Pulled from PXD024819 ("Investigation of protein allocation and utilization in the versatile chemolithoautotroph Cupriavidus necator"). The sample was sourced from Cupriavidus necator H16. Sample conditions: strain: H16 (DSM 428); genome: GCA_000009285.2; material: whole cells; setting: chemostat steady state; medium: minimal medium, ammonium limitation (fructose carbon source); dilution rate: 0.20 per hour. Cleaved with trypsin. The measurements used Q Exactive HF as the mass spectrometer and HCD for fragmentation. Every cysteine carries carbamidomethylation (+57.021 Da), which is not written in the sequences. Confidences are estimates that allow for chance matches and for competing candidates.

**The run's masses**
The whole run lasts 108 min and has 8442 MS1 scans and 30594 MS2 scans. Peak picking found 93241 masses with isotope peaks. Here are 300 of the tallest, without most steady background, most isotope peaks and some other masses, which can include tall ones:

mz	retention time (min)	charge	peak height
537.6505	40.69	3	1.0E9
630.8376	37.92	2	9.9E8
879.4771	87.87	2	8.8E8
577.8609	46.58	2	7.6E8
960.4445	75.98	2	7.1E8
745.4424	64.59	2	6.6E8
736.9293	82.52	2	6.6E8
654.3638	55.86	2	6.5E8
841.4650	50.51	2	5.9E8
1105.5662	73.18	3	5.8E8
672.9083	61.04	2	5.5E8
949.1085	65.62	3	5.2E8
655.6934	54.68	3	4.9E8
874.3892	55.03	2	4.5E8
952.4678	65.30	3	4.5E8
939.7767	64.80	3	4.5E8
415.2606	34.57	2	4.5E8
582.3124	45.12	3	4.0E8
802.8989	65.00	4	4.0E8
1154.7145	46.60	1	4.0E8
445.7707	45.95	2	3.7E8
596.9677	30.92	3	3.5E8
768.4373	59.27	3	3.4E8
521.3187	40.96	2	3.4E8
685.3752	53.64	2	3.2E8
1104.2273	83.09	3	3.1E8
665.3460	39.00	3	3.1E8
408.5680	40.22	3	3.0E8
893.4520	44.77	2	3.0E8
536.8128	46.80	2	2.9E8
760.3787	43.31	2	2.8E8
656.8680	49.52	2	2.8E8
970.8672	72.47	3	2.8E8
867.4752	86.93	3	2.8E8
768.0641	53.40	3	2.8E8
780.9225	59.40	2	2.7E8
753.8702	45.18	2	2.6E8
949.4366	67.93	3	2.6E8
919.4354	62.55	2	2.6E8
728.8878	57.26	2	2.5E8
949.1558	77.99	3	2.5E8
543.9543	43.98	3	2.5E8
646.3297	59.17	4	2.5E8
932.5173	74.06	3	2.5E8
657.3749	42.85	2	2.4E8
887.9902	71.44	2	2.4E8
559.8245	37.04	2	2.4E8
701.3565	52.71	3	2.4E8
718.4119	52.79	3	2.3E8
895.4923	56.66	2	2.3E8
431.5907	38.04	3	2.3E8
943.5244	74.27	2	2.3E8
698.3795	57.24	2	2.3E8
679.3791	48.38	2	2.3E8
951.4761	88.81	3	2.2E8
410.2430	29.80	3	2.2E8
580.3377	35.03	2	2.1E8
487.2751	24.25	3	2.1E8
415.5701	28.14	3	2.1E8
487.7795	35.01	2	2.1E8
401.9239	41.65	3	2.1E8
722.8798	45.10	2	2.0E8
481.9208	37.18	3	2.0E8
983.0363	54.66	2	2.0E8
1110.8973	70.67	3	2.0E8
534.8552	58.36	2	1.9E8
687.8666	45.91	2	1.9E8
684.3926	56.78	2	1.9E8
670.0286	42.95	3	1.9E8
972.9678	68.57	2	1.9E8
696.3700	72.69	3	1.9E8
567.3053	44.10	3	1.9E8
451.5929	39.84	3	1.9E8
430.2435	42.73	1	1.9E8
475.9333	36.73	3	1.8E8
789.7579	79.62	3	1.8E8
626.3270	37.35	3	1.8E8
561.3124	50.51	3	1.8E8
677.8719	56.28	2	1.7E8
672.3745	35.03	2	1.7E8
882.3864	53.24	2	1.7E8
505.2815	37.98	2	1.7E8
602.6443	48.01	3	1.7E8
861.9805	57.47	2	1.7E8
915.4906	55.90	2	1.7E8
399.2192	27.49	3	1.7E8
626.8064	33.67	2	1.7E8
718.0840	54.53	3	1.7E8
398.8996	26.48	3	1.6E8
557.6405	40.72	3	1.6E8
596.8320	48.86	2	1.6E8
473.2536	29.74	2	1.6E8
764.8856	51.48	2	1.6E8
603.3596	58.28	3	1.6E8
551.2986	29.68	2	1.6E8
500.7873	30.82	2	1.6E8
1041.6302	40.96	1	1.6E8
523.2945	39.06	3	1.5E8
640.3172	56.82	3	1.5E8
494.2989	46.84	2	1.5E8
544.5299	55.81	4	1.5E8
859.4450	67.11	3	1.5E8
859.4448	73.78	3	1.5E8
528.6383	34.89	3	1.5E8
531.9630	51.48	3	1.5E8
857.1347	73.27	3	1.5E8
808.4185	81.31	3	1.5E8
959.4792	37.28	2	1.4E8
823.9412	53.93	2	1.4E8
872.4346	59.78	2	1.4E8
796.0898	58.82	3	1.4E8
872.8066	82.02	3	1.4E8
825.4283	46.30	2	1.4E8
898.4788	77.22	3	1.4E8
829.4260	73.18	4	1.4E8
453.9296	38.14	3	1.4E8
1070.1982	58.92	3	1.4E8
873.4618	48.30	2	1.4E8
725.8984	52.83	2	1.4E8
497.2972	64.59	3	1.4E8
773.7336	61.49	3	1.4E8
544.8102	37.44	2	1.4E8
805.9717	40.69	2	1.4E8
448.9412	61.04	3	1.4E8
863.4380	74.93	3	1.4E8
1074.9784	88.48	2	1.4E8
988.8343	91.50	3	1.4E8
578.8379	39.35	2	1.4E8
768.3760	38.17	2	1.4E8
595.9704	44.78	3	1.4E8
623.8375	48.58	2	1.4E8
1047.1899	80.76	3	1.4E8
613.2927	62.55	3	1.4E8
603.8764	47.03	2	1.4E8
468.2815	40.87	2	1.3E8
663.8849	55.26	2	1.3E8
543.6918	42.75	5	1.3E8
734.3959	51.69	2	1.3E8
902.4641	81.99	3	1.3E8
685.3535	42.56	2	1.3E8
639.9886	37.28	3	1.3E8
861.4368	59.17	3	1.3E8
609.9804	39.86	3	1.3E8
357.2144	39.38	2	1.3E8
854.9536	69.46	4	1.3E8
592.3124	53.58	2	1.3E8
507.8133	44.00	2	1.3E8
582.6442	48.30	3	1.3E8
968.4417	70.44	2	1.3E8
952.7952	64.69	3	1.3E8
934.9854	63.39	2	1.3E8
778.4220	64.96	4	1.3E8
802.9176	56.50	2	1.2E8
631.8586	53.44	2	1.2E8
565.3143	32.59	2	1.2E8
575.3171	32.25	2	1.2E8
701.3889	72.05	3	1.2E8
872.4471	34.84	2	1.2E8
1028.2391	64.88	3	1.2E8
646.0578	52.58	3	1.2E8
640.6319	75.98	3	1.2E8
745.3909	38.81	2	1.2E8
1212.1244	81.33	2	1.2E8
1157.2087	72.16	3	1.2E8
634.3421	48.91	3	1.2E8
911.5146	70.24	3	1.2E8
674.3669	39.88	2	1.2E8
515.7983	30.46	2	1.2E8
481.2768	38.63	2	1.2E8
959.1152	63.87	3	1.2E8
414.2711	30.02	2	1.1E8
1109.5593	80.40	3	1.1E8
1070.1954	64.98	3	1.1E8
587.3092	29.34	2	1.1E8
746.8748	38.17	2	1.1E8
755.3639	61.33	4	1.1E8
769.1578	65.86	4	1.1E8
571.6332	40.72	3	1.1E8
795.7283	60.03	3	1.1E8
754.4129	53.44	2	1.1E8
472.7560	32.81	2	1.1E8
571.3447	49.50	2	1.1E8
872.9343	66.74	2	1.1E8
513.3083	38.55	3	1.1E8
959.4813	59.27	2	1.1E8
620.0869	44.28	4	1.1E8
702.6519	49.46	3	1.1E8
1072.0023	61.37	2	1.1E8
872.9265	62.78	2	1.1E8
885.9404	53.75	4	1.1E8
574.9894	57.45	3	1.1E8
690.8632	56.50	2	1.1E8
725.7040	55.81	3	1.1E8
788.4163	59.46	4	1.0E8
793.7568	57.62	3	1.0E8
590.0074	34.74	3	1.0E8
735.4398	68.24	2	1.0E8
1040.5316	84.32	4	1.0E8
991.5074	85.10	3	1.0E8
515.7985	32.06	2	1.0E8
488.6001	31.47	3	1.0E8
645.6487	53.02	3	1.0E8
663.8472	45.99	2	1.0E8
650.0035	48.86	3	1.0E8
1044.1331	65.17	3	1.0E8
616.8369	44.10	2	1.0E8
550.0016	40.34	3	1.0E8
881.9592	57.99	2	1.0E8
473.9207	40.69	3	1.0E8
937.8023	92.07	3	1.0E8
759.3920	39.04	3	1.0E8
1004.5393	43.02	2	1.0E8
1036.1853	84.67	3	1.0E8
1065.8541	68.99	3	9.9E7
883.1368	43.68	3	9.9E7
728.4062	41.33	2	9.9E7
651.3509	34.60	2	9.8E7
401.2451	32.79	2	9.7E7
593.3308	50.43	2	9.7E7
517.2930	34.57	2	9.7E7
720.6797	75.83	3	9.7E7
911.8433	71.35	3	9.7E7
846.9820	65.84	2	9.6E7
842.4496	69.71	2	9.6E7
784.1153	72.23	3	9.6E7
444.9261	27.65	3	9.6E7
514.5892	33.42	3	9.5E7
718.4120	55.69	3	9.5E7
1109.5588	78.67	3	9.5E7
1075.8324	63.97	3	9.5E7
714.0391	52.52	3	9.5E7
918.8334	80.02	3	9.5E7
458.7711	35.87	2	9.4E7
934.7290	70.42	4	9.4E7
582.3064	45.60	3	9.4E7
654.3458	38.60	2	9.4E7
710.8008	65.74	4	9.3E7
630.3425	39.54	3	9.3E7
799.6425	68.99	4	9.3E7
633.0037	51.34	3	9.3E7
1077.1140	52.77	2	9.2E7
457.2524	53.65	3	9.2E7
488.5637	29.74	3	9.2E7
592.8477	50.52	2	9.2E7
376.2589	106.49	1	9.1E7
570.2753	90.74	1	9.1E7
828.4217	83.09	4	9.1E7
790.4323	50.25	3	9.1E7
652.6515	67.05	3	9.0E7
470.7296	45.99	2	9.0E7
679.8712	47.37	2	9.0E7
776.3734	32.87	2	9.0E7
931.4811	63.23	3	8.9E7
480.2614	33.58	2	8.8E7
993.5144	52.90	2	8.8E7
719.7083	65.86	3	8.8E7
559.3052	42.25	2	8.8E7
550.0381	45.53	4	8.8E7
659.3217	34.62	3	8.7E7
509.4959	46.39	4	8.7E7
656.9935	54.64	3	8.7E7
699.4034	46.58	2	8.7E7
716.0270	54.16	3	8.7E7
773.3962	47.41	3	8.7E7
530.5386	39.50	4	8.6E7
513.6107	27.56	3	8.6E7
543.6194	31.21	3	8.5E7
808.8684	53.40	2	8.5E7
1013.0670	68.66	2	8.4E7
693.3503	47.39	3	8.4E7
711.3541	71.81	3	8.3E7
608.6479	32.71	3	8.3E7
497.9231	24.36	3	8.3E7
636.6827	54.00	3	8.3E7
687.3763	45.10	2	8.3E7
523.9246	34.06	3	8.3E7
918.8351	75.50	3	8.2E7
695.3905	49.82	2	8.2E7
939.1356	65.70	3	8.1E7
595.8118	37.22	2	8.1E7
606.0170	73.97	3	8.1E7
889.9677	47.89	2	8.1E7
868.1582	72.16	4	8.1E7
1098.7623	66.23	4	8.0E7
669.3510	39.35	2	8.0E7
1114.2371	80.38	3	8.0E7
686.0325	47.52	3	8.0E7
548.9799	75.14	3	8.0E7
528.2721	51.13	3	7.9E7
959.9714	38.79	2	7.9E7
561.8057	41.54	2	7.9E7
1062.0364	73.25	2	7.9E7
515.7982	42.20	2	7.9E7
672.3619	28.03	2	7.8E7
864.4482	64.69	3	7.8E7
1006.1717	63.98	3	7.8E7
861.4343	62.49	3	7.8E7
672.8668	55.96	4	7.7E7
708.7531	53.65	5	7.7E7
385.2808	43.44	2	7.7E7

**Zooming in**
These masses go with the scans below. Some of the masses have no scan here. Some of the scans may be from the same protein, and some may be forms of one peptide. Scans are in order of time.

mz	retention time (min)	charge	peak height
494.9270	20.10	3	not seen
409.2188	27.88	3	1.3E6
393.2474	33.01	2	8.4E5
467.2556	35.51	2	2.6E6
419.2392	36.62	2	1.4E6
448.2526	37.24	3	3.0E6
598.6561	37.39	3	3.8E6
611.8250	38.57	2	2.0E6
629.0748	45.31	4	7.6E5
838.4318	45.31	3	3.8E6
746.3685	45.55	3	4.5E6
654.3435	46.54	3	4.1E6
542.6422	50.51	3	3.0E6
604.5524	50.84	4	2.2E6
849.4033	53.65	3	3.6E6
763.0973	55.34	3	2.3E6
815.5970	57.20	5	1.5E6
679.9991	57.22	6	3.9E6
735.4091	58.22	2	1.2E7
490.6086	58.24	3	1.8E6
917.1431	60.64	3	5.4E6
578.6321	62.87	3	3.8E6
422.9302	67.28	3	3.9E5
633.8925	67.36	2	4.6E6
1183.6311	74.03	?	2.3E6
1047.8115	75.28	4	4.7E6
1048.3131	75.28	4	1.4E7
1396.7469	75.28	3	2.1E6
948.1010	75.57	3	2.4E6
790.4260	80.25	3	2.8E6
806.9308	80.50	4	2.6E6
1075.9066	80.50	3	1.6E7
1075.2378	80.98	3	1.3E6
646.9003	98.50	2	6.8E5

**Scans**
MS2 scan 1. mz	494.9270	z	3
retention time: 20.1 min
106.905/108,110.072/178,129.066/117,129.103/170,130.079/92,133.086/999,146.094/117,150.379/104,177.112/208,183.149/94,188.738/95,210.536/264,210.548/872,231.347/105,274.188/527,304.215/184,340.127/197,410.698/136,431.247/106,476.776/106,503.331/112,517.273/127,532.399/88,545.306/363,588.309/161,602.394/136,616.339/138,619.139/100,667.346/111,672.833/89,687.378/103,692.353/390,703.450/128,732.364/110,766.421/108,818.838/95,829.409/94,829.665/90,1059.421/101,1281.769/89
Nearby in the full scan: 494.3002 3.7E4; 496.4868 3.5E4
Peak annotations: 274.188 = y2 +VR; 517.273 = y5 +GAD; 588.309 = y6 +A; 692.353 = y14 2+; 766.421 = b8
Suggested sequence: VPVRAGDAEAGADVR (confidence 0.90)

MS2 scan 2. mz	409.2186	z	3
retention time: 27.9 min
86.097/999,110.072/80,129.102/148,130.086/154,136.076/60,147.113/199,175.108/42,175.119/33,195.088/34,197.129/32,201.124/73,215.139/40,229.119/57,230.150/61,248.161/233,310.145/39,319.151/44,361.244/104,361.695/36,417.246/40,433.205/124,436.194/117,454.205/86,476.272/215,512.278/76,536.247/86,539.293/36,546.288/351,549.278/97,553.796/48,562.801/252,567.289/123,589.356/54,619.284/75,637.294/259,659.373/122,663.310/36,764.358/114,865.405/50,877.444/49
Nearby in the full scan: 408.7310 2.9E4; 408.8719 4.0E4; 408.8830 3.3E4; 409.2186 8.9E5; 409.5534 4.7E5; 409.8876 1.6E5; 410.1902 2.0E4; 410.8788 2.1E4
Peak annotations: 147.113 = y1 +K; 248.161 = y2 +T; 361.244 = y3 +L; 476.272 = y4 +D; 589.356 = y5 +I; 512.278 = y8 2+ +RYD; 562.801 = y9 2+ +T; 637.294 = b5; 319.151 = b5 2+; 865.405 = b7 +ID; 433.205 = b7 2+; 129.102 = y1-H2O; 130.086 = y1-NH3; 230.150 = y2-H2O; 553.796 = y9-H2O 2+; 619.284 = b5-H2O; 310.145 = b5-H2O 2+; 175.108 = a2; 197.129 = internal-LT-H2O; 201.124 = internal-DI-CO; 215.139 = internal-LT; 229.119 = internal-DI; 536.247 = internal-TRYD; 86.097 = L/I immonium; 136.076 = Y immonium
Suggested sequence: TTRYDIDLTK (confidence 0.99)

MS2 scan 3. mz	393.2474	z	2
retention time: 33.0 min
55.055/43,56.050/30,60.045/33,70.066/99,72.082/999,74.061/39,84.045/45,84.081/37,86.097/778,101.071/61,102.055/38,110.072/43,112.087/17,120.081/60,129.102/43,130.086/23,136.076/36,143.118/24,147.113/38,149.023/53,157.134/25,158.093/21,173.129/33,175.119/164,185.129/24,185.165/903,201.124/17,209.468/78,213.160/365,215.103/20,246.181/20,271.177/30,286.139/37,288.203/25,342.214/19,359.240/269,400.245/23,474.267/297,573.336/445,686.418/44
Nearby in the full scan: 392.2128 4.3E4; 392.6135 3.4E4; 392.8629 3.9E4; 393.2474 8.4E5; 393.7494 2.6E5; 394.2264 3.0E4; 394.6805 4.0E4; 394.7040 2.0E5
Peak annotations: 175.119 = y1 +R; 288.203 = y2 +I; 359.240 = y3 +A; 474.267 = y4 +D; 573.336 = y5 +V; 686.418 = y6 +L; 213.160 = b2 +VL; 158.093 = y1-NH3; 271.177 = y2-NH3; 342.214 = y3-NH3; 185.165 = a2; 157.134 = internal-AI-CO; 185.129 = internal-AI; 215.103 = internal-VD; 286.139 = internal-VDA; 72.082 = V immonium; 86.097 = L/I immonium; 112.087 = R-NH3 immonium
Suggested sequence: VLVDAIR (confidence 0.95)

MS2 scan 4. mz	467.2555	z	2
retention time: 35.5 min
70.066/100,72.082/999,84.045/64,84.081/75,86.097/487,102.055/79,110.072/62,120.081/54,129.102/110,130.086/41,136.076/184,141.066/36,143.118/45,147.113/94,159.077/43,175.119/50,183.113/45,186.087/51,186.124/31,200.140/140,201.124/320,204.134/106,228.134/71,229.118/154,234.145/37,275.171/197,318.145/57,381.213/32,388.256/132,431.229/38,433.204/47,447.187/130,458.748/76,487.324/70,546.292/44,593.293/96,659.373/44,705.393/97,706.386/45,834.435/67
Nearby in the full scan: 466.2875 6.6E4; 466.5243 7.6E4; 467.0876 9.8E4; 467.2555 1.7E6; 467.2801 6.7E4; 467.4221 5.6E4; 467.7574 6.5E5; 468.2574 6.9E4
Peak annotations: 147.113 = y1 +K; 381.213 = y3 +YA; 593.293 = y5 +PD; 228.134 = b2 +NL; 129.102 = y1-H2O; 130.086 = y1-NH3; 201.124 = y2-NH3; 200.140 = a2; 447.187 = internal-PDYA; 70.066 = P immonium; 84.081 = K-NH3 immonium; 86.097 = L/I immonium; 136.076 = Y immonium
Suggested sequence: NLIPDYAK (confidence 0.95)

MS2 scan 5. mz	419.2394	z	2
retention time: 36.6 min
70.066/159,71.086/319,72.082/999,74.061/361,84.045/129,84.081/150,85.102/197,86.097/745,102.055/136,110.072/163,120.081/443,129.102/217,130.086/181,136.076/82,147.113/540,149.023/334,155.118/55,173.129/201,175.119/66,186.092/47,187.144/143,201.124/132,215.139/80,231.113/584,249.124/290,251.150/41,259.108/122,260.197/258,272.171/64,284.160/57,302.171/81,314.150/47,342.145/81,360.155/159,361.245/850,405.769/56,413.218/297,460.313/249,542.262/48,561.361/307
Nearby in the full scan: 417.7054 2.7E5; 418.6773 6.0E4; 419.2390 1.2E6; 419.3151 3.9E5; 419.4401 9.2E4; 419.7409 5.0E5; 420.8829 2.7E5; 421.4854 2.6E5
Peak annotations: 147.113 = y1 +K; 260.197 = y2 +I; 361.245 = y3 +T; 561.361 = y5 +IS; 129.102 = y1-H2O; 130.086 = y1-NH3; 259.108 = b2-H2O; 102.055 = a1; 249.124 = a2; 173.129 = internal-IS-CO; 187.144 = internal-TI-CO; 201.124 = internal-IS; 215.139 = internal-TI; 284.160 = internal-IST-H2O; 302.171 = internal-IST; 74.061 = T immonium; 84.045 = E-H2O immonium; 84.081 = K-NH3 immonium; 86.097 = L/I immonium; 120.081 = F immonium
Suggested sequence: EFISTIK (confidence 0.45); else EFLSTIK (confidence 0.45)
The sequence fits with Ile and with Leu.

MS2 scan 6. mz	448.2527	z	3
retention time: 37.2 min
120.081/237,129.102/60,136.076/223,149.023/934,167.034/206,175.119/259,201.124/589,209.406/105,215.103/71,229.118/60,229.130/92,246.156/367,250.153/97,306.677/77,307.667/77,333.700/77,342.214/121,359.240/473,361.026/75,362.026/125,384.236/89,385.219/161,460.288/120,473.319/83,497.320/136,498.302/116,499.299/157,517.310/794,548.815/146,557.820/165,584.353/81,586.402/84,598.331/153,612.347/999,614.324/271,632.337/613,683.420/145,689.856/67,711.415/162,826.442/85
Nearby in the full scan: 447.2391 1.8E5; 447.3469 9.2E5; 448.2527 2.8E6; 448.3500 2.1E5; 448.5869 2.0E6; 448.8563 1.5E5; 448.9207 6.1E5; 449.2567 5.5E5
Peak annotations: 175.119 = y1 +R; 246.156 = y2 +A; 359.240 = y3 +I; 460.288 = y4 +T; 517.310 = y5 +G; 632.337 = y6 +D; 557.820 = y10 2+; 229.118 = b2 +DI; 385.219 = b3 +R; 498.302 = b4 +L; 612.347 = b5 +N; 306.677 = b5 2+; 711.415 = b6 +V; 826.442 = b7 +D; 229.130 = y2-NH3; 342.214 = y3-NH3; 499.299 = y5-H2O; 250.153 = y5-H2O 2+; 614.324 = y6-H2O; 307.667 = y6-H2O 2+; 548.815 = y10-H2O 2+; 201.124 = a2; 584.353 = a5; 683.420 = a6; 215.103 = internal-VD; 384.236 = internal-RLN; 497.320 = internal-IRLN
Suggested sequence: DIRLNVDGTIAR (confidence 0.99)

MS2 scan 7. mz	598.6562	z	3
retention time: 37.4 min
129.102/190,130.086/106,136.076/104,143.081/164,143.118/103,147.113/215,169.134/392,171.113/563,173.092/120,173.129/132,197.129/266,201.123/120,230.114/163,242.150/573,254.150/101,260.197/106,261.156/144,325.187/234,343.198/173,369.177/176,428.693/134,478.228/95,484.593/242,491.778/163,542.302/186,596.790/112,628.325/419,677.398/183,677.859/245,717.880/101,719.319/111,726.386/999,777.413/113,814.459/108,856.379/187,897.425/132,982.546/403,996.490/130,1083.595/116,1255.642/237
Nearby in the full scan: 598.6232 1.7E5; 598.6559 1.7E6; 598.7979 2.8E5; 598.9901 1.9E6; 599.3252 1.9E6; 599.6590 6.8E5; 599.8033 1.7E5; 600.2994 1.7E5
Peak annotations: 147.113 = y1 +K; 260.197 = y2 +I; 677.398 = y6; 814.459 = y7 +H; 982.546 = y9 +PA; 491.778 = y9 2+; 1083.595 = y10 +T; 542.302 = y10 2+; 1255.642 = y12 +GD; 628.325 = y12 2+; 677.859 = y13 2+ +V; 726.386 = y14 2+ +P; 171.113 = b2 +LG; 242.150 = b3 +A; 343.198 = b4 +T; 129.102 = y1-H2O; 130.086 = y1-NH3; 325.187 = b4-H2O; 143.118 = a2; 143.081 = internal-AA; 169.134 = internal-PV-CO; 173.092 = internal-AT; 197.129 = internal-PV; 230.114 = internal-GAT; 254.150 = internal-PVG; 369.177 = internal-PVGD
Suggested sequence: LGATPVGDTPAHFAAQIK (confidence 0.99)

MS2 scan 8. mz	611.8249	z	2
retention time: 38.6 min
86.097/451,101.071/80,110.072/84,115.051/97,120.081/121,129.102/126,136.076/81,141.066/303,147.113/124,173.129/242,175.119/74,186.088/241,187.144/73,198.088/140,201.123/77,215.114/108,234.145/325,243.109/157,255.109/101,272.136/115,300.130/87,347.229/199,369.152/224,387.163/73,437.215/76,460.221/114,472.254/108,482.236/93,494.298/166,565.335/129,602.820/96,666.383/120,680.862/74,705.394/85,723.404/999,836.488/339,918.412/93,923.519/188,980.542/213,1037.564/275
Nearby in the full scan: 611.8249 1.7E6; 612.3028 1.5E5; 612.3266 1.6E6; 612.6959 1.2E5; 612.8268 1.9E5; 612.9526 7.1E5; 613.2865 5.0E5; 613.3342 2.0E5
Peak annotations: 147.113 = y1 +K; 234.145 = y2 +S; 347.229 = y3 +L; 494.298 = y4 +F; 565.335 = y5 +A; 666.383 = y6 +T; 723.404 = y7 +G; 836.488 = y8 +I; 923.519 = y9 +S; 980.542 = y10 +G; 1037.564 = y11 +G; 115.051 = b2 +GG; 186.088 = b3 +A; 243.109 = b4 +G; 300.130 = b5 +G; 387.163 = b6 +S; 129.102 = y1-H2O; 705.394 = y7-H2O; 369.152 = b6-H2O; 482.236 = b7-H2O; 215.114 = a4; 272.136 = a5; 602.820 = parent-H2O 2+; 173.129 = internal-SI-CO; 201.123 = internal-SI; 86.097 = L/I immonium; 120.081 = F immonium
Suggested sequence: GGAGGSIGTAFLSK (confidence 0.99)

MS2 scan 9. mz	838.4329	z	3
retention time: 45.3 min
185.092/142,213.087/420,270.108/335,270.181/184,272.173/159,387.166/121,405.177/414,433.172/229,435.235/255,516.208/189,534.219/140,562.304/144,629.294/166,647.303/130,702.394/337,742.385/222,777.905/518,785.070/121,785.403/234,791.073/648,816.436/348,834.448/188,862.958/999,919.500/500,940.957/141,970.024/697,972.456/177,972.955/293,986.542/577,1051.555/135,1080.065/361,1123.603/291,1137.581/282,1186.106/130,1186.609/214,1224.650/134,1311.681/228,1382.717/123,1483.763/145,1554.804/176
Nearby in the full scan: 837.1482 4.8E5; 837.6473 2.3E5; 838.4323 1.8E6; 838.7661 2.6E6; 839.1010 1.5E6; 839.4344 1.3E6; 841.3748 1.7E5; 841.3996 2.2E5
Peak annotations: 272.173 = y2 +PR; 435.235 = y3 +Y; 702.394 = y6 +PAV; 816.436 = y7 +N; 986.542 = y9 +GI; 1123.603 = y10 +H; 562.304 = y10 2+; 1224.650 = y11 +T; 1311.681 = y12 +S; 1382.717 = y13 +A; 1483.763 = y14 +T; 742.385 = y14 2+; 1554.804 = y15 +A; 777.905 = y15 2+; 834.448 = y16 2+ +I; 862.958 = y17 2+ +G; 919.500 = y18 2+ +L; 970.024 = y19 2+ +T; 1051.555 = y20 2+ +Y; 1080.065 = y21 2+ +G; 1137.581 = y22 2+ +D; 1186.106 = y23 2+ +P; 791.073 = y23 3+; 185.092 = internal-PD-CO; 213.087 = internal-PD; 270.108 = internal-PDG; 433.172 = internal-PDGY; 534.219 = internal-PDGYT; 647.303 = internal-PDGYTL; 1186.609 = y23 2+ M+1
Suggested sequence: AAPDGYTLGIATASTHGINPAVYPR (confidence 0.99)

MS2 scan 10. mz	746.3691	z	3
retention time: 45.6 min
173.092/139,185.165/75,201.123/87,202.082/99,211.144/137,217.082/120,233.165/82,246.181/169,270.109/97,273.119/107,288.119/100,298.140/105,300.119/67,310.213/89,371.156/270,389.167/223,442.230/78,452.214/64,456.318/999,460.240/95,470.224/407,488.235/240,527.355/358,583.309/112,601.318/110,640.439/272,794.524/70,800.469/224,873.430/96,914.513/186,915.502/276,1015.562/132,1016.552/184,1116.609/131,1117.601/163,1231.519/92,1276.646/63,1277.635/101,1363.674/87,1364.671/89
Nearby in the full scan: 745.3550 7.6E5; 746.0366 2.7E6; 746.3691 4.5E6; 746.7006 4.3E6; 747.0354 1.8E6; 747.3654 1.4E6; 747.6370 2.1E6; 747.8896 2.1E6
Peak annotations: -
Suggested sequence: no peptide assigned

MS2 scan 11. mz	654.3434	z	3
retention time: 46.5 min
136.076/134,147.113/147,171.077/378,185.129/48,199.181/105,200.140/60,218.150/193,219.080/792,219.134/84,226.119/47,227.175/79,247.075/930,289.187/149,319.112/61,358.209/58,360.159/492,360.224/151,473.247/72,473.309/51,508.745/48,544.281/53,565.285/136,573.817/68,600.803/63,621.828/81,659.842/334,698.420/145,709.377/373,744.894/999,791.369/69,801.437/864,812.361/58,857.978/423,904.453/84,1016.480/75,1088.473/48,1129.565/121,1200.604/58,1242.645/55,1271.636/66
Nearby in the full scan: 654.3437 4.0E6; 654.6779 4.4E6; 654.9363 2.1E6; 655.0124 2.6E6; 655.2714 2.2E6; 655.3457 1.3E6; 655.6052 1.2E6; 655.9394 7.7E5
Peak annotations: 147.113 = y1 +K; 218.150 = y2 +A; 289.187 = y3 +A; 360.224 = y4 +A; 473.309 = y5 +I; 698.420 = y7 +PQ; 573.817 = y10 2+ +RYE; 659.842 = y12 2+ +GD; 709.377 = y13 2+ +V; 744.894 = y14 2+ +A; 801.437 = y15 2+ +L; 857.978 = y16 2+ +L; 247.075 = b2 +DM; 360.159 = b3 +L; 473.247 = b4 +L; 544.281 = b5 +A; 200.140 = y2-H2O; 219.080 = a2; 185.129 = internal-LA; 199.181 = internal-LL-CO; 226.119 = internal-PQ; 227.175 = internal-LL; 136.076 = Y immonium
Suggested sequence: DMLLAVGDRYEPQIAAAK (confidence 0.99)

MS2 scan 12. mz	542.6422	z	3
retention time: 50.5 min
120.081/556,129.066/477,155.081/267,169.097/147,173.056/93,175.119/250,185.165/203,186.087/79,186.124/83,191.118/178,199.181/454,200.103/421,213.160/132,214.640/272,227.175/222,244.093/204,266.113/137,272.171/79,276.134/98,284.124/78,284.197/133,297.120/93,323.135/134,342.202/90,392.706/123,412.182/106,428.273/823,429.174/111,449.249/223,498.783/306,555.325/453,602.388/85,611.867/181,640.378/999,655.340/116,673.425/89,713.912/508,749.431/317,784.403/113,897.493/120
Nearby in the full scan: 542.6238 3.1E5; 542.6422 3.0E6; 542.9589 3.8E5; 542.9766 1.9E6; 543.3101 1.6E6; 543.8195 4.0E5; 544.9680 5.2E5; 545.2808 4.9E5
Peak annotations: 175.119 = y1 +R; 428.273 = y3 +PR; 214.640 = y3 2+; 784.403 = y7; 392.706 = y7 2+; 897.493 = y8 +L; 449.249 = y8 2+; 498.783 = y9 2+ +V; 555.325 = y10 2+ +L; 611.867 = y11 2+ +L; 640.378 = y12 2+ +G; 713.912 = y13 2+ +F; 749.431 = y14 2+ +A; 129.066 = b2 +GA; 200.103 = b3 +A; 185.165 = internal-LV-CO; 199.181 = internal-LL-CO; 213.160 = internal-LV; 227.175 = internal-LL; 276.134 = internal-AFG; 284.197 = internal-GLL; 120.081 = F immonium
Suggested sequence: GAAFGLLVLGSPDPRR (confidence 0.99)

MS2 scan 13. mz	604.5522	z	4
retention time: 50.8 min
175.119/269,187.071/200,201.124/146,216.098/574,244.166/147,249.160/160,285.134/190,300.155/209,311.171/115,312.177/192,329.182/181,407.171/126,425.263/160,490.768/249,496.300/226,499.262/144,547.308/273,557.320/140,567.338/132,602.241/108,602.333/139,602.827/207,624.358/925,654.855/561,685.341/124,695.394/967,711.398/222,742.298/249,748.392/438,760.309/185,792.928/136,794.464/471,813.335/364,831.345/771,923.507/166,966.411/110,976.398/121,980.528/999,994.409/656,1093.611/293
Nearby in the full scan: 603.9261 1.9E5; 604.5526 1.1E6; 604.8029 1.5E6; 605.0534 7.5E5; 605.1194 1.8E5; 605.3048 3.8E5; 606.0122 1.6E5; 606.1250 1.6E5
Peak annotations: 175.119 = y1 +R; 312.177 = y2 +H; 425.263 = y3 +L; 496.300 = y4 +A; 567.338 = y5 +A; 624.358 = y6 +G; 695.394 = y7 +A; 794.464 = y8 +V; 923.507 = y9 +E; 980.528 = y10 +G; 490.768 = y10 2+; 1093.611 = y11 +I; 547.308 = y11 2+; 654.855 = y13 2+ +SQ; 711.398 = y14 2+ +L; 792.928 = y15 2+ +Y; 285.134 = b2 +FH; 602.241 = b5 +EGM; 760.309 = b7 +GT; 831.345 = b8 +A; 994.409 = b9 +Y; 602.333 = y12-H2O 2+; 602.827 = y12-NH3 2+; 742.298 = b7-H2O; 813.335 = b8-H2O; 407.171 = b8-H2O 2+; 976.398 = b9-H2O; 966.411 = a9; 187.071 = internal-EG; 201.124 = internal-LS; 216.098 = internal-SQ; 300.155 = internal-IGE; 311.171 = internal-LSQ-H2O; 329.182 = internal-LSQ
Suggested sequence: FHEGMGTAYLSQIGEVAGAALHR (confidence 0.99)

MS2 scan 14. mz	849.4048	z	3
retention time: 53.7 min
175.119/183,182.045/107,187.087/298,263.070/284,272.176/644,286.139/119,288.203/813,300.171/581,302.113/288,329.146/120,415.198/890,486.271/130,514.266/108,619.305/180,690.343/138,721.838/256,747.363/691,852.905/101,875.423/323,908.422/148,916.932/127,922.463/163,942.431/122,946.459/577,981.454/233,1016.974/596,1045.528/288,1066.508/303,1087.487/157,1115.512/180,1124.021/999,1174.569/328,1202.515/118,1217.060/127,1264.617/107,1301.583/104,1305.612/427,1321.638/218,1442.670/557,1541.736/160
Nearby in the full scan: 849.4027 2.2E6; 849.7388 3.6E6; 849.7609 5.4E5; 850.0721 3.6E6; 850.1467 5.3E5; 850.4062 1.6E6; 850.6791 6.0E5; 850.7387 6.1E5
Peak annotations: 175.119 = y1 +R; 288.203 = y2 +L; 619.305 = y5 +SED; 690.343 = y6 +A; 747.363 = y7 +G; 875.423 = y8 +Q; 946.459 = y9 +A; 1045.528 = y10 +V; 1174.569 = y11 +E; 1305.612 = y12 +M; 1442.670 = y13 +H; 721.838 = y13 2+; 1541.736 = y14 +V; 852.905 = y15 2+ +Y; 916.932 = y16 2+ +Q; 981.454 = y17 2+ +E; 1016.974 = y18 2+ +A; 1066.508 = y19 2+ +V; 1124.021 = y20 2+ +D; 1217.060 = y21 2+ +W; 300.171 = b2 +LW; 415.198 = b3 +D; 514.266 = b4 +V; 908.422 = y16-NH3 2+; 1115.512 = y20-NH3 2+; 272.176 = a2; 486.271 = a4; 286.139 = internal-DVA; 302.113 = internal-WD; 329.146 = internal-AEQ
Suggested sequence: LWDVAEQYVHMEVAQGASEDLR (confidence 0.99)

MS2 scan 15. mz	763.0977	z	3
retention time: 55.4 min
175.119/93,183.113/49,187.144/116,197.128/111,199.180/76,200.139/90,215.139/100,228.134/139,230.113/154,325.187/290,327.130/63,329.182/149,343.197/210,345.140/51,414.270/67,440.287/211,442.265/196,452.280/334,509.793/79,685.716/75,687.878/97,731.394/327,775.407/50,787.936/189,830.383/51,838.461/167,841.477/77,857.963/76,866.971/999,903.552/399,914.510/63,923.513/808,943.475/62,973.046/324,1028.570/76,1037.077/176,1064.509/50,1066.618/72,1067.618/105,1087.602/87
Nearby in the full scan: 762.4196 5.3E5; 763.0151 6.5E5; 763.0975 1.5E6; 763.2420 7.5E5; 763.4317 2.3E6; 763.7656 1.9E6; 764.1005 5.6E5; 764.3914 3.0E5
Peak annotations: 175.119 = y1 +R; 903.552 = y8; 452.280 = y8 2+; 509.793 = y9 2+ +N[Deamidated]; 687.878 = y13 2+; 731.394 = y14 2+ +S; 787.936 = y15 2+ +I; 838.461 = y16 2+ +T; 866.971 = y17 2+ +G; 923.513 = y18 2+ +L; 973.046 = y19 2+ +V; 1037.077 = y20 2+ +Q; 1087.602 = y21 2+ +T; 215.139 = b2 +IT; 343.197 = b3 +Q; 442.265 = b4 +V; 857.963 = y17-H2O 2+; 914.510 = y18-H2O 2+; 1028.570 = y20-NH3 2+; 197.128 = b2-H2O; 325.187 = b3-H2O; 187.144 = a2; 414.270 = a4; 200.139 = internal-QV-CO; 228.134 = internal-QV; 230.113 = internal-TQ; 329.182 = internal-TQV
Suggested sequence: ITQVLGTISGGLEN[Deamidated]GALLAFRR (confidence 0.99)

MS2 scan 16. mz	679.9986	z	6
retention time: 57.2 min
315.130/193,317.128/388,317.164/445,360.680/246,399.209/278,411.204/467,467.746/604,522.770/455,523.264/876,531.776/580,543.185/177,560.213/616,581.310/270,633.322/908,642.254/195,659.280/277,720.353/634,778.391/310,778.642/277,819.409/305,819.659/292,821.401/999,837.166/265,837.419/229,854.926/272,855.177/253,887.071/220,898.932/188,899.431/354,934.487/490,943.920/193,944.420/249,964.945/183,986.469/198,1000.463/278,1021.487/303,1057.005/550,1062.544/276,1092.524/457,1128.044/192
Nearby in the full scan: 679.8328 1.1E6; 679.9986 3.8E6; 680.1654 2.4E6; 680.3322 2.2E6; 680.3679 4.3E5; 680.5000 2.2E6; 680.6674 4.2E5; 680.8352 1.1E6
Peak annotations: 399.209 = y3 +SHR; 633.322 = y5 +PH; 317.164 = y5 2+; 720.353 = y6 +S; 360.680 = y6 2+; 821.401 = y7 +T; 411.204 = y7 2+; 934.487 = y8 +L; 467.746 = y8 2+; 1062.544 = y9 +Q; 531.776 = y9 2+; 581.310 = y10 2+ +V; 317.128 = b3 +MNA; 560.213 = b5 +QD; 659.280 = b6 +V; 522.770 = y9-H2O 2+; 523.264 = y9-NH3 2+; 543.185 = b5-NH3; 642.254 = b6-NH3; 315.130 = internal-AQD
Suggested sequence: MNAQDVAAYLQSHPEFFEEHAELLAAVQLTSPHSHR at M+1 (confidence 0.90)

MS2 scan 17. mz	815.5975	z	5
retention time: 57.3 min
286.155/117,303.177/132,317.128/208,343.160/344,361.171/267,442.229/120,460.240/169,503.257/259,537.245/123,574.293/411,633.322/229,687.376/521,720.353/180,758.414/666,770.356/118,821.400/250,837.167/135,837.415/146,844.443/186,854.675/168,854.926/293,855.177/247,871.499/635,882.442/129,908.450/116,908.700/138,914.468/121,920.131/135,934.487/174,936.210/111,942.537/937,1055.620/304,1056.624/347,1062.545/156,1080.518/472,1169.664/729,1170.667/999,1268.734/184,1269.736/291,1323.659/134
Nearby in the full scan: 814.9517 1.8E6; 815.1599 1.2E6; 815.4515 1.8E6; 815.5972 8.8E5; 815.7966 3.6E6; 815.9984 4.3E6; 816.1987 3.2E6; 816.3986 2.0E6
Peak annotations: 633.322 = y5; 720.353 = y6 +S; 821.400 = y7 +T; 934.487 = y8 +L; 1062.545 = y9 +Q; 882.442 = y23 3+; 317.128 = b3 +MNA
Suggested sequence: MNAQDVAAYLQSHPEFFEEHAELLAAVQLTSPHSHR (confidence 0.60); else another sequence or form (confidence 0.40)
Apparently also in the isolation window: STTAVNLALALAAEGAR/2 at m/z 814.95, with 303.177 = y3; 361.171 = b4; 460.240 = b5; 503.257 = y5; 574.293 = y6; 687.376 = y7; 758.414 = y8; 871.499 = y9; 942.537 = y10; 1055.620 = y11; 1169.664 = y12; 1268.734 = y13

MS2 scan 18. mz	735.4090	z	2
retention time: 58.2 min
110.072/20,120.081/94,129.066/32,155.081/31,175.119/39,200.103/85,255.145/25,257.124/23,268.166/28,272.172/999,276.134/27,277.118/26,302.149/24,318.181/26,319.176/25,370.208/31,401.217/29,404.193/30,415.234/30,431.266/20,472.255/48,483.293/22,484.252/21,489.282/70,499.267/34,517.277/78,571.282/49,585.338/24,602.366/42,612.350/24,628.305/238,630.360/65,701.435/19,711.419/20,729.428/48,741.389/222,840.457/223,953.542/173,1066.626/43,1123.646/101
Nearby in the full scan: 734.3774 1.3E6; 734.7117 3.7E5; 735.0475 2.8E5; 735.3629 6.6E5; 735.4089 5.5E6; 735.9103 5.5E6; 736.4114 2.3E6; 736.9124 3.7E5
Compared with scan 12, the neutral mass is about 156.10 Da lighter. Recurring here: scan 12's b2, b3 and y1. Moved by the same mass: scan 12's y3 to 272.172 (y2 here), y7 to 628.305 (y6 here), y8 to 741.389 (y7 here).
Peak annotations: 175.119 = y1 +R; 272.172 = y2 +P; 484.252 = y4 +PD; 571.282 = y5 +S; 628.305 = y6 +G; 741.389 = y7 +L; 840.457 = y8 +V; 953.542 = y9 +L; 1066.626 = y10 +L; 1123.646 = y11 +G; 129.066 = b2 +GA; 200.103 = b3 +A; 404.193 = b5 +FG; 517.277 = b6 +L; 630.360 = b7 +L; 729.428 = b8 +V; 255.145 = y2-NH3; 499.267 = b6-H2O; 612.350 = b7-H2O; 711.419 = b8-H2O; 489.282 = a6; 602.366 = a7; 701.435 = a8; 276.134 = internal-AFG; 318.181 = internal-FGL; 431.266 = internal-FGLL; 120.081 = F immonium
Suggested sequence: GAAFGLLVLGSPDPR (confidence 0.99)

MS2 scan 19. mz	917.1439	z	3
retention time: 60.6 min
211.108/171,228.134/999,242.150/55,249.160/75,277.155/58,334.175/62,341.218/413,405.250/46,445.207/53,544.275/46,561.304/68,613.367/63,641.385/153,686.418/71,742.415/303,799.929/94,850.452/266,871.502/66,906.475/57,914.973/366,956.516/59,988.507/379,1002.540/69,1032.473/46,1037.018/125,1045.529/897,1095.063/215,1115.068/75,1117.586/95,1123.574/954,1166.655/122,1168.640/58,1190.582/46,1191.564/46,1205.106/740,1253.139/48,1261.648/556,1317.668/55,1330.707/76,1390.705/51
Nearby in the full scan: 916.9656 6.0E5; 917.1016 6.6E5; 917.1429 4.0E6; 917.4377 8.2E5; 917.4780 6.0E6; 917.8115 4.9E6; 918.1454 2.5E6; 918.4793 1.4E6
Peak annotations: 613.367 = y5; 641.385 = y12 2+; 742.415 = y14 2+ +SD; 799.929 = y15 2+ +D; 850.452 = y16 2+ +T; 914.973 = y17 2+ +E; 988.507 = y18 2+ +F; 1045.529 = y19 2+ +N; 1095.063 = y20 2+ +V; 1123.574 = y21 2+ +G; 1205.106 = y22 2+ +Y; 1261.648 = y23 2+ +L; 228.134 = b2 +VQ; 341.218 = b3 +L; 561.304 = b5 +YG; 1037.018 = y19-NH3 2+; 1115.068 = y21-NH3 2+; 1253.139 = y23-NH3 2+; 211.108 = b2-NH3; 544.275 = b5-NH3; 242.150 = internal-QL; 249.160 = internal-LY-CO; 277.155 = internal-LY; 334.175 = internal-LYG
Suggested sequence: VQLYGVNFETDSDVLSAAARPLLDR (confidence 0.99)

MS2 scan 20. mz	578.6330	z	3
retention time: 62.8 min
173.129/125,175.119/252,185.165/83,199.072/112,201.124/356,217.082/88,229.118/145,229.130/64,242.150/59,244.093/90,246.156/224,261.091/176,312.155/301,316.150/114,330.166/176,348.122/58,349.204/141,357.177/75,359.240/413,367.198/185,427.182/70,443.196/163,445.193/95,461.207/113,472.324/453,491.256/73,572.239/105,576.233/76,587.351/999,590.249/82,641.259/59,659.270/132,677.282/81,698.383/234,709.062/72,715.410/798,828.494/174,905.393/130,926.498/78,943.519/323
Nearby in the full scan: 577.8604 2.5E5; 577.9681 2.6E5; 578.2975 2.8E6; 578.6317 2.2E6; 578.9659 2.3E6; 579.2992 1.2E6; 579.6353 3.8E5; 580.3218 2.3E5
Peak annotations: -
Suggested sequence: unknown

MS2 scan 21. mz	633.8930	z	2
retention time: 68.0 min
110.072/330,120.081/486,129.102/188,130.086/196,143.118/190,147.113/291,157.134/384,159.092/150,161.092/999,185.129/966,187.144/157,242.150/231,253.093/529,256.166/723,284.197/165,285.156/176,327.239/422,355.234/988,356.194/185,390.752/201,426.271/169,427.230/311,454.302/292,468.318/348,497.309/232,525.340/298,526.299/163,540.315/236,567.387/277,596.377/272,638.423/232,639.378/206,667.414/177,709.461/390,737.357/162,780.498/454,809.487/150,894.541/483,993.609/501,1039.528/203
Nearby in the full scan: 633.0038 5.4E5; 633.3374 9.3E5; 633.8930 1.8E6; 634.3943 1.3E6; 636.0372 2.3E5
Peak annotations: 161.092 = y2 +AA; 185.129 = b2 +IA; 256.166 = b3 +A; 355.234 = b4 +V; 468.318 = b5 +I; 567.387 = b6 +V; 638.423 = b7 +A; 709.461 = b8 +A; 780.498 = b9 +A; 894.541 = b10 +N; 993.609 = b11 +V; 157.134 = a2; 327.239 = a4; 242.150 = internal-AAV; 284.197 = internal-AVI; 285.156 = internal-ANV; 356.194 = internal-AANV
Suggested sequence: IAAVIVAAANVIAA (confidence 0.99)

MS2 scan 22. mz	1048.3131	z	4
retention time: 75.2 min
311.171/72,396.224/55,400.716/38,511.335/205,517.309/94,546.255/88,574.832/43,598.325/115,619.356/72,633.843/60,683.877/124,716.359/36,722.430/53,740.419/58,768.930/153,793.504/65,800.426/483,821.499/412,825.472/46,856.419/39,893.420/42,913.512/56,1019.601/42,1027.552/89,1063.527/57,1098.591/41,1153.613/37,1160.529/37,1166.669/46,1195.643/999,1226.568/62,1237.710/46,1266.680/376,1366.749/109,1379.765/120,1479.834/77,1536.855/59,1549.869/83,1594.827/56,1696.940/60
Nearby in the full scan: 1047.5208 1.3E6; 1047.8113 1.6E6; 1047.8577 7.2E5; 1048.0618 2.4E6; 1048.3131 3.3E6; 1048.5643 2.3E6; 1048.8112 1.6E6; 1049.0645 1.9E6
Peak annotations: 517.309 = y4; 800.426 = y7 +PAD; 400.716 = y7 2+; 913.512 = y8 +L; 1027.552 = y9 +N; 1098.591 = y10 +A; 1195.643 = y11 +P; 598.325 = y11 2+; 1266.680 = y12 +A; 633.843 = y12 2+; 1379.765 = y13 +I; 1549.869 = y15 +GL; 1696.940 = y16 +F; 511.335 = b5; 722.430 = b7 +PN; 821.499 = b8 +V; 1019.601 = b10 +PT; 1166.669 = b11 +F; 1237.710 = b12 +A; 619.356 = b12 2+; 1366.749 = b13 +E; 683.877 = b13 2+; 1479.834 = b14 +L; 740.419 = b14 2+; 1536.855 = b15 +G; 768.930 = b15 2+; 825.472 = b16 2+ +L; 1153.613 = b23 2+; 574.832 = b11-H2O 2+; 793.504 = a8; 311.171 = internal-PNV; 396.224 = internal-ALPN; 546.255 = internal-PTFAE
Suggested sequence: RVAALPNVPTFAELGLGEVNDAAWFGLIAPANLPADIQTR at M+2 (confidence 0.99)

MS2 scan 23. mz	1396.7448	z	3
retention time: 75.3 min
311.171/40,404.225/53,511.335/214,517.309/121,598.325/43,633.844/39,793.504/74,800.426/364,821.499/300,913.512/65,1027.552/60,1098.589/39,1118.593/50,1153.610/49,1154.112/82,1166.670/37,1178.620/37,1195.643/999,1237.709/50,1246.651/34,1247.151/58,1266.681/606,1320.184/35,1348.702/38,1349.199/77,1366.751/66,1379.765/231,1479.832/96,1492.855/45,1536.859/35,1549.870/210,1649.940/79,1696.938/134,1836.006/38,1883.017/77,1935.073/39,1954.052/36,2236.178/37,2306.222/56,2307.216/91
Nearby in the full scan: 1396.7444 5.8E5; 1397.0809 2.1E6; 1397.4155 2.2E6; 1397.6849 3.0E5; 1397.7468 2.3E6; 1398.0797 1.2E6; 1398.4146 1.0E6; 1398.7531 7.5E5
Peak annotations: 404.225 = y3 +QTR; 517.309 = y4 +I; 800.426 = y7 +PAD; 913.512 = y8 +L; 1027.552 = y9 +N; 1098.589 = y10 +A; 1195.643 = y11 +P; 598.325 = y11 2+; 1266.681 = y12 +A; 633.844 = y12 2+; 1379.765 = y13 +I; 1492.855 = y14 +L; 1549.870 = y15 +G; 1696.938 = y16 +F; 1883.017 = y17 +W; 1954.052 = y18 +A; 511.335 = b5; 821.499 = b8 +PNV; 1166.670 = b11 +PTF; 1237.709 = b12 +A; 1366.751 = b13 +E; 1479.832 = b14 +L; 1536.859 = b15 +G; 1649.940 = b16 +L; 1836.006 = b18 +GE; 1935.073 = b19 +V; 2306.222 = b23; 1153.610 = b23 2+; 1246.651 = b24 2+ +W; 1320.184 = b25 2+ +F; 1348.702 = b26 2+ +G; 1178.620 = y11-NH3; 793.504 = a8; 311.171 = internal-PNV; 1154.112 = b23 2+ M+1; 1247.151 = b24 2+ M+1; 1349.199 = b26 2+ M+1; 2307.216 = b23 M+1
Suggested sequence: RVAALPNVPTFAELGLGEVNDAAWFGLIAPANLPADIQTR (confidence 0.99)

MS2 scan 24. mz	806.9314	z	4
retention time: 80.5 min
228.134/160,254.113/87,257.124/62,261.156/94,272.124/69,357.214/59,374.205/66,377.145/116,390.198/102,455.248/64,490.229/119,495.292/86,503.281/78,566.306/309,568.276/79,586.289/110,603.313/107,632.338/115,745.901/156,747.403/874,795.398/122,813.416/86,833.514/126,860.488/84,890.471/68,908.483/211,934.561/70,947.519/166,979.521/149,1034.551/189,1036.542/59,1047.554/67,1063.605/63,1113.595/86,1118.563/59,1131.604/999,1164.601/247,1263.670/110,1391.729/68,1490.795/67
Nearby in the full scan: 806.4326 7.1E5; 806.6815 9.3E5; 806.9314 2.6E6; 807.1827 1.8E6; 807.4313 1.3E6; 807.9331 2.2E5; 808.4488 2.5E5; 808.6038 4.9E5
Peak annotations: 261.156 = y3 +GGK; 390.198 = y4 +E; 503.281 = y5 +I; 747.403 = y7 +PF; 374.205 = y7 2+; 860.488 = y8 +L; 947.519 = y9 +S; 1034.551 = y10 +S; 1131.604 = y11 +P; 566.306 = y11 2+; 495.292 = b6; 795.398 = b9 +NDA; 908.483 = b10 +L; 979.521 = b11 +A; 1036.542 = b12 +G; 1164.601 = b13 +Q; 1263.670 = b14 +V; 1391.729 = b15 +Q; 1490.795 = b16 +V; 632.338 = y6-H2O; 1113.595 = y11-H2O; 890.471 = b10-H2O; 228.134 = internal-LN; 254.113 = internal-PSS-H2O; 257.124 = internal-AGQ; 272.124 = internal-PSS; 377.145 = internal-FDN; 490.229 = internal-LFDN
Suggested sequence: GVGPALNDALAGQVQVLFDNLPSSLPFIEGGK at M+1 (confidence 0.99)

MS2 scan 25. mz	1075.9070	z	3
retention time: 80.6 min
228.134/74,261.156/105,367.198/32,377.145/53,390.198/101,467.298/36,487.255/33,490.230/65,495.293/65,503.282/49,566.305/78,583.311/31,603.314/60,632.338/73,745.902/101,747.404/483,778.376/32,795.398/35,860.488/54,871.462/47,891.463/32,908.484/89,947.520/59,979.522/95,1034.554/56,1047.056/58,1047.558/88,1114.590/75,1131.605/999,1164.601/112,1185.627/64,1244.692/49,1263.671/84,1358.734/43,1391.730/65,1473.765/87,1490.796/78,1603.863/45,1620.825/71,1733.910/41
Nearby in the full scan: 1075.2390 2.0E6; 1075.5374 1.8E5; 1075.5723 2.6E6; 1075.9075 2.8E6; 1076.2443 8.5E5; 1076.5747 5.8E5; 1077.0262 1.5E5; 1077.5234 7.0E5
Peak annotations: 261.156 = y3 +GGK; 390.198 = y4 +E; 503.282 = y5 +I; 747.404 = y7 +PF; 860.488 = y8 +L; 947.520 = y9 +S; 1034.554 = y10 +S; 1131.605 = y11 +P; 566.305 = y11 2+; 1244.692 = y12 +L; 1358.734 = y13 +N; 1473.765 = y14 +D; 1620.825 = y15 +F; 1733.910 = y16 +L; 495.293 = b6; 795.398 = b9 +NDA; 908.484 = b10 +L; 979.522 = b11 +A; 1164.601 = b13 +GQ; 1263.671 = b14 +V; 1391.730 = b15 +Q; 1490.796 = b16 +V; 632.338 = y6-H2O; 778.376 = b9-NH3; 891.463 = b10-NH3; 467.298 = a6; 228.134 = internal-LN; 377.145 = internal-FDN; 487.255 = internal-PFIE; 490.230 = internal-LFDN
Suggested sequence: GVGPALNDALAGQVQVLFDNLPSSLPFIEGGK at M+2 (confidence 0.99)

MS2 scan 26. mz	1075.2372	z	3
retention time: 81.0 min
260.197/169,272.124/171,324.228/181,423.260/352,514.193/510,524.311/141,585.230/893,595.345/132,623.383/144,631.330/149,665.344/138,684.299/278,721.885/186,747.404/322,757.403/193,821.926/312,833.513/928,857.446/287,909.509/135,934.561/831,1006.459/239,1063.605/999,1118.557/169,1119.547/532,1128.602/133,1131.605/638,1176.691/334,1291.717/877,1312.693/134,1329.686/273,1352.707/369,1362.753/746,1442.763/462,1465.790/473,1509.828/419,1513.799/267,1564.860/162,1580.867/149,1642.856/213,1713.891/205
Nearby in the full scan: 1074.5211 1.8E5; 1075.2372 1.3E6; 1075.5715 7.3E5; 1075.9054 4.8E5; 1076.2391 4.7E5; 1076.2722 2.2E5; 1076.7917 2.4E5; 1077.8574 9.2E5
Peak annotations: 747.404 = y7; 1131.605 = y11
Suggested sequence: GVGPALNDALAGQVQVLFDNLPSSLPFIEGGK (confidence 0.40); else another sequence or form (confidence 0.60)

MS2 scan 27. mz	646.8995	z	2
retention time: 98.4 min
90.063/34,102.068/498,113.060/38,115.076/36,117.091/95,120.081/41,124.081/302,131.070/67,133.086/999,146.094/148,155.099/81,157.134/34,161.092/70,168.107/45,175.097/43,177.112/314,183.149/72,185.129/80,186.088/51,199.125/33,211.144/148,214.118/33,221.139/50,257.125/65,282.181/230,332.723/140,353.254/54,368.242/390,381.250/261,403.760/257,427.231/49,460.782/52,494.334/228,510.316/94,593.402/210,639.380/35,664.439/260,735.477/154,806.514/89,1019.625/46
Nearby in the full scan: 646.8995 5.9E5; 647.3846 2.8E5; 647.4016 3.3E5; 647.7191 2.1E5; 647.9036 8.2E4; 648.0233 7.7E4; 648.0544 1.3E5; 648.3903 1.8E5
Against scan 21, the neutral mass is about 26.01 Da heavier. Recurring here: that scan's y2. Moved by the same mass: scan 21's b2 to 211.144, b3 to 282.181, b4 to 381.250, b5 to 494.334, b6 to 593.402.
Peak annotations: 161.092 = y2 +AA; 211.144 = b2 +[Delta:H(2)C(2)]-IA; 282.181 = b3 +A; 381.250 = b4 +V; 494.334 = b5 +I; 593.402 = b6 +V; 664.439 = b7 +A; 735.477 = b8 +A; 806.514 = b9 +A; 1019.625 = b11 +NV; 183.149 = a2; 353.254 = a4; 214.118 = internal-AAA; 257.125 = internal-AAN
Suggested sequence: [Delta:H(2)C(2)]-IAAVIVAAANVIAA (confidence 0.70); else another sequence or form (confidence 0.30)

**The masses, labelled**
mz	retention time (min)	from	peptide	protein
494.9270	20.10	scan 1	VPVRAGDAEAGADVR	DUF484 family protein (Q0KFF1)
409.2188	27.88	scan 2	TTRYDIDLTK	nuoI
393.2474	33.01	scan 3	VLVDAIR	ahpD
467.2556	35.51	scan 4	NLIPDYAK	ahpD
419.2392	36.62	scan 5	EFISTIK (I or L uncertain)	ahpD
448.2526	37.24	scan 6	DIRLNVDGTIAR	ahpD
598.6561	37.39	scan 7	LGATPVGDTPAHFAAQIK	Probable extra-cytoplasmic solute receptor (Q0KCM0)
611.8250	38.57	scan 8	GGAGGSIGTAFLSK	Probable extra-cytoplasmic solute receptor (Q0KCM0)
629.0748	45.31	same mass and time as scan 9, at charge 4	AAPDGYTLGIATASTHGINPAVYPR	Probable extra-cytoplasmic solute receptor (Q0KCM0)
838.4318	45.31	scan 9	AAPDGYTLGIATASTHGINPAVYPR	Probable extra-cytoplasmic solute receptor (Q0KCM0)
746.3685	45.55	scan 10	unknown	-
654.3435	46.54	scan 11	DMLLAVGDRYEPQIAAAK	nuoI
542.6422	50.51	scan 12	GAAFGLLVLGSPDPRR	DUF484 family protein (Q0KFF1)
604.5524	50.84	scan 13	FHEGMGTAYLSQIGEVAGAALHR	DUF484 family protein (Q0KFF1)
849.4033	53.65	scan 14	LWDVAEQYVHMEVAQGASEDLR	DUF484 family protein (Q0KFF1)
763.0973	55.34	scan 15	ITQVLGTISGGLEN[Deamidated]GALLAFRR	OmpA family protein (A0AAE5ZCC5)
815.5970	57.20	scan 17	MNAQDVAAYLQSHPEFFEEHAELLAAVQLTSPHSHR (uncertain)	DUF484 family protein (Q0KFF1), if the peptide is right
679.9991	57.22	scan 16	MNAQDVAAYLQSHPEFFEEHAELLAAVQLTSPHSHR at M+1	DUF484 family protein (Q0KFF1)
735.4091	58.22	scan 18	GAAFGLLVLGSPDPR	DUF484 family protein (Q0KFF1)
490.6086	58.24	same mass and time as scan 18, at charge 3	GAAFGLLVLGSPDPR	DUF484 family protein (Q0KFF1)
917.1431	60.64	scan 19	VQLYGVNFETDSDVLSAAARPLLDR	OmpA family protein (A0AAE5ZCC5)
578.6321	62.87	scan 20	unknown	-
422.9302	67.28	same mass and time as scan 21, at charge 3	IAAVIVAAANVIAA	ahpD
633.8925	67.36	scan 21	IAAVIVAAANVIAA	ahpD
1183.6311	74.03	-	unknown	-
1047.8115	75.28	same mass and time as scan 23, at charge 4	RVAALPNVPTFAELGLGEVNDAAWFGLIAPANLPADIQTR	Probable extra-cytoplasmic solute receptor (Q0KCM0)
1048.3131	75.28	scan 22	RVAALPNVPTFAELGLGEVNDAAWFGLIAPANLPADIQTR at M+2	Probable extra-cytoplasmic solute receptor (Q0KCM0)
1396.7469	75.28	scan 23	RVAALPNVPTFAELGLGEVNDAAWFGLIAPANLPADIQTR	Probable extra-cytoplasmic solute receptor (Q0KCM0)
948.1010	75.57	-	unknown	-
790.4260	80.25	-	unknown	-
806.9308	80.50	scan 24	GVGPALNDALAGQVQVLFDNLPSSLPFIEGGK at M+1	Probable extra-cytoplasmic solute receptor (Q0KCM0)
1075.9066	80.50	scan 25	GVGPALNDALAGQVQVLFDNLPSSLPFIEGGK at M+2	Probable extra-cytoplasmic solute receptor (Q0KCM0)
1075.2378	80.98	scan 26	GVGPALNDALAGQVQVLFDNLPSSLPFIEGGK (only a guess)	Probable extra-cytoplasmic solute receptor (Q0KCM0), if the peptide is right
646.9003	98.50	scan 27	[Delta:H(2)C(2)]-IAAVIVAAANVIAA (uncertain)	ahpD, if the peptide is right

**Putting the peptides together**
- Scans 1, 12, 13, 14, 16 and 18: 6 peptides of DUF484 family protein (H16_A0118, Q0KFF1). These scans cover residues 1-36, 113-134 and 172-225 of its 228 residues. Scan 17 may belong here too.
- Scans 2 and 11: 2 peptides of NADH-quinone oxidoreductase subunit I (nuoI, Q0KCS2). These scans cover residues 93-102 and 139-156 of its 163 residues.
- Scans 3, 4, 5, 6 and 21: 5 peptides of Alkyl hydroperoxide reductase AhpD (ahpD, Q0KBM7). These scans cover residues 2-28, 51-57 and 159-172 of its 172 residues. Scan 27 may belong here too.
- Scans 7, 8, 9, 22, 23, 24 and 25: 5 peptides of Probable extra-cytoplasmic solute receptor (H16_A1110, Q0KCM0). These scans cover residues 73-111, 191-222, 233-272 and 293-310 of its 328 residues. Scan 26 may belong here too.
- Scans 15 and 19: 2 peptides of OmpA family protein (E6A55_05010, A0AAE5ZCC5). These scans cover residues 256-277 and 348-372 of its 456 residues.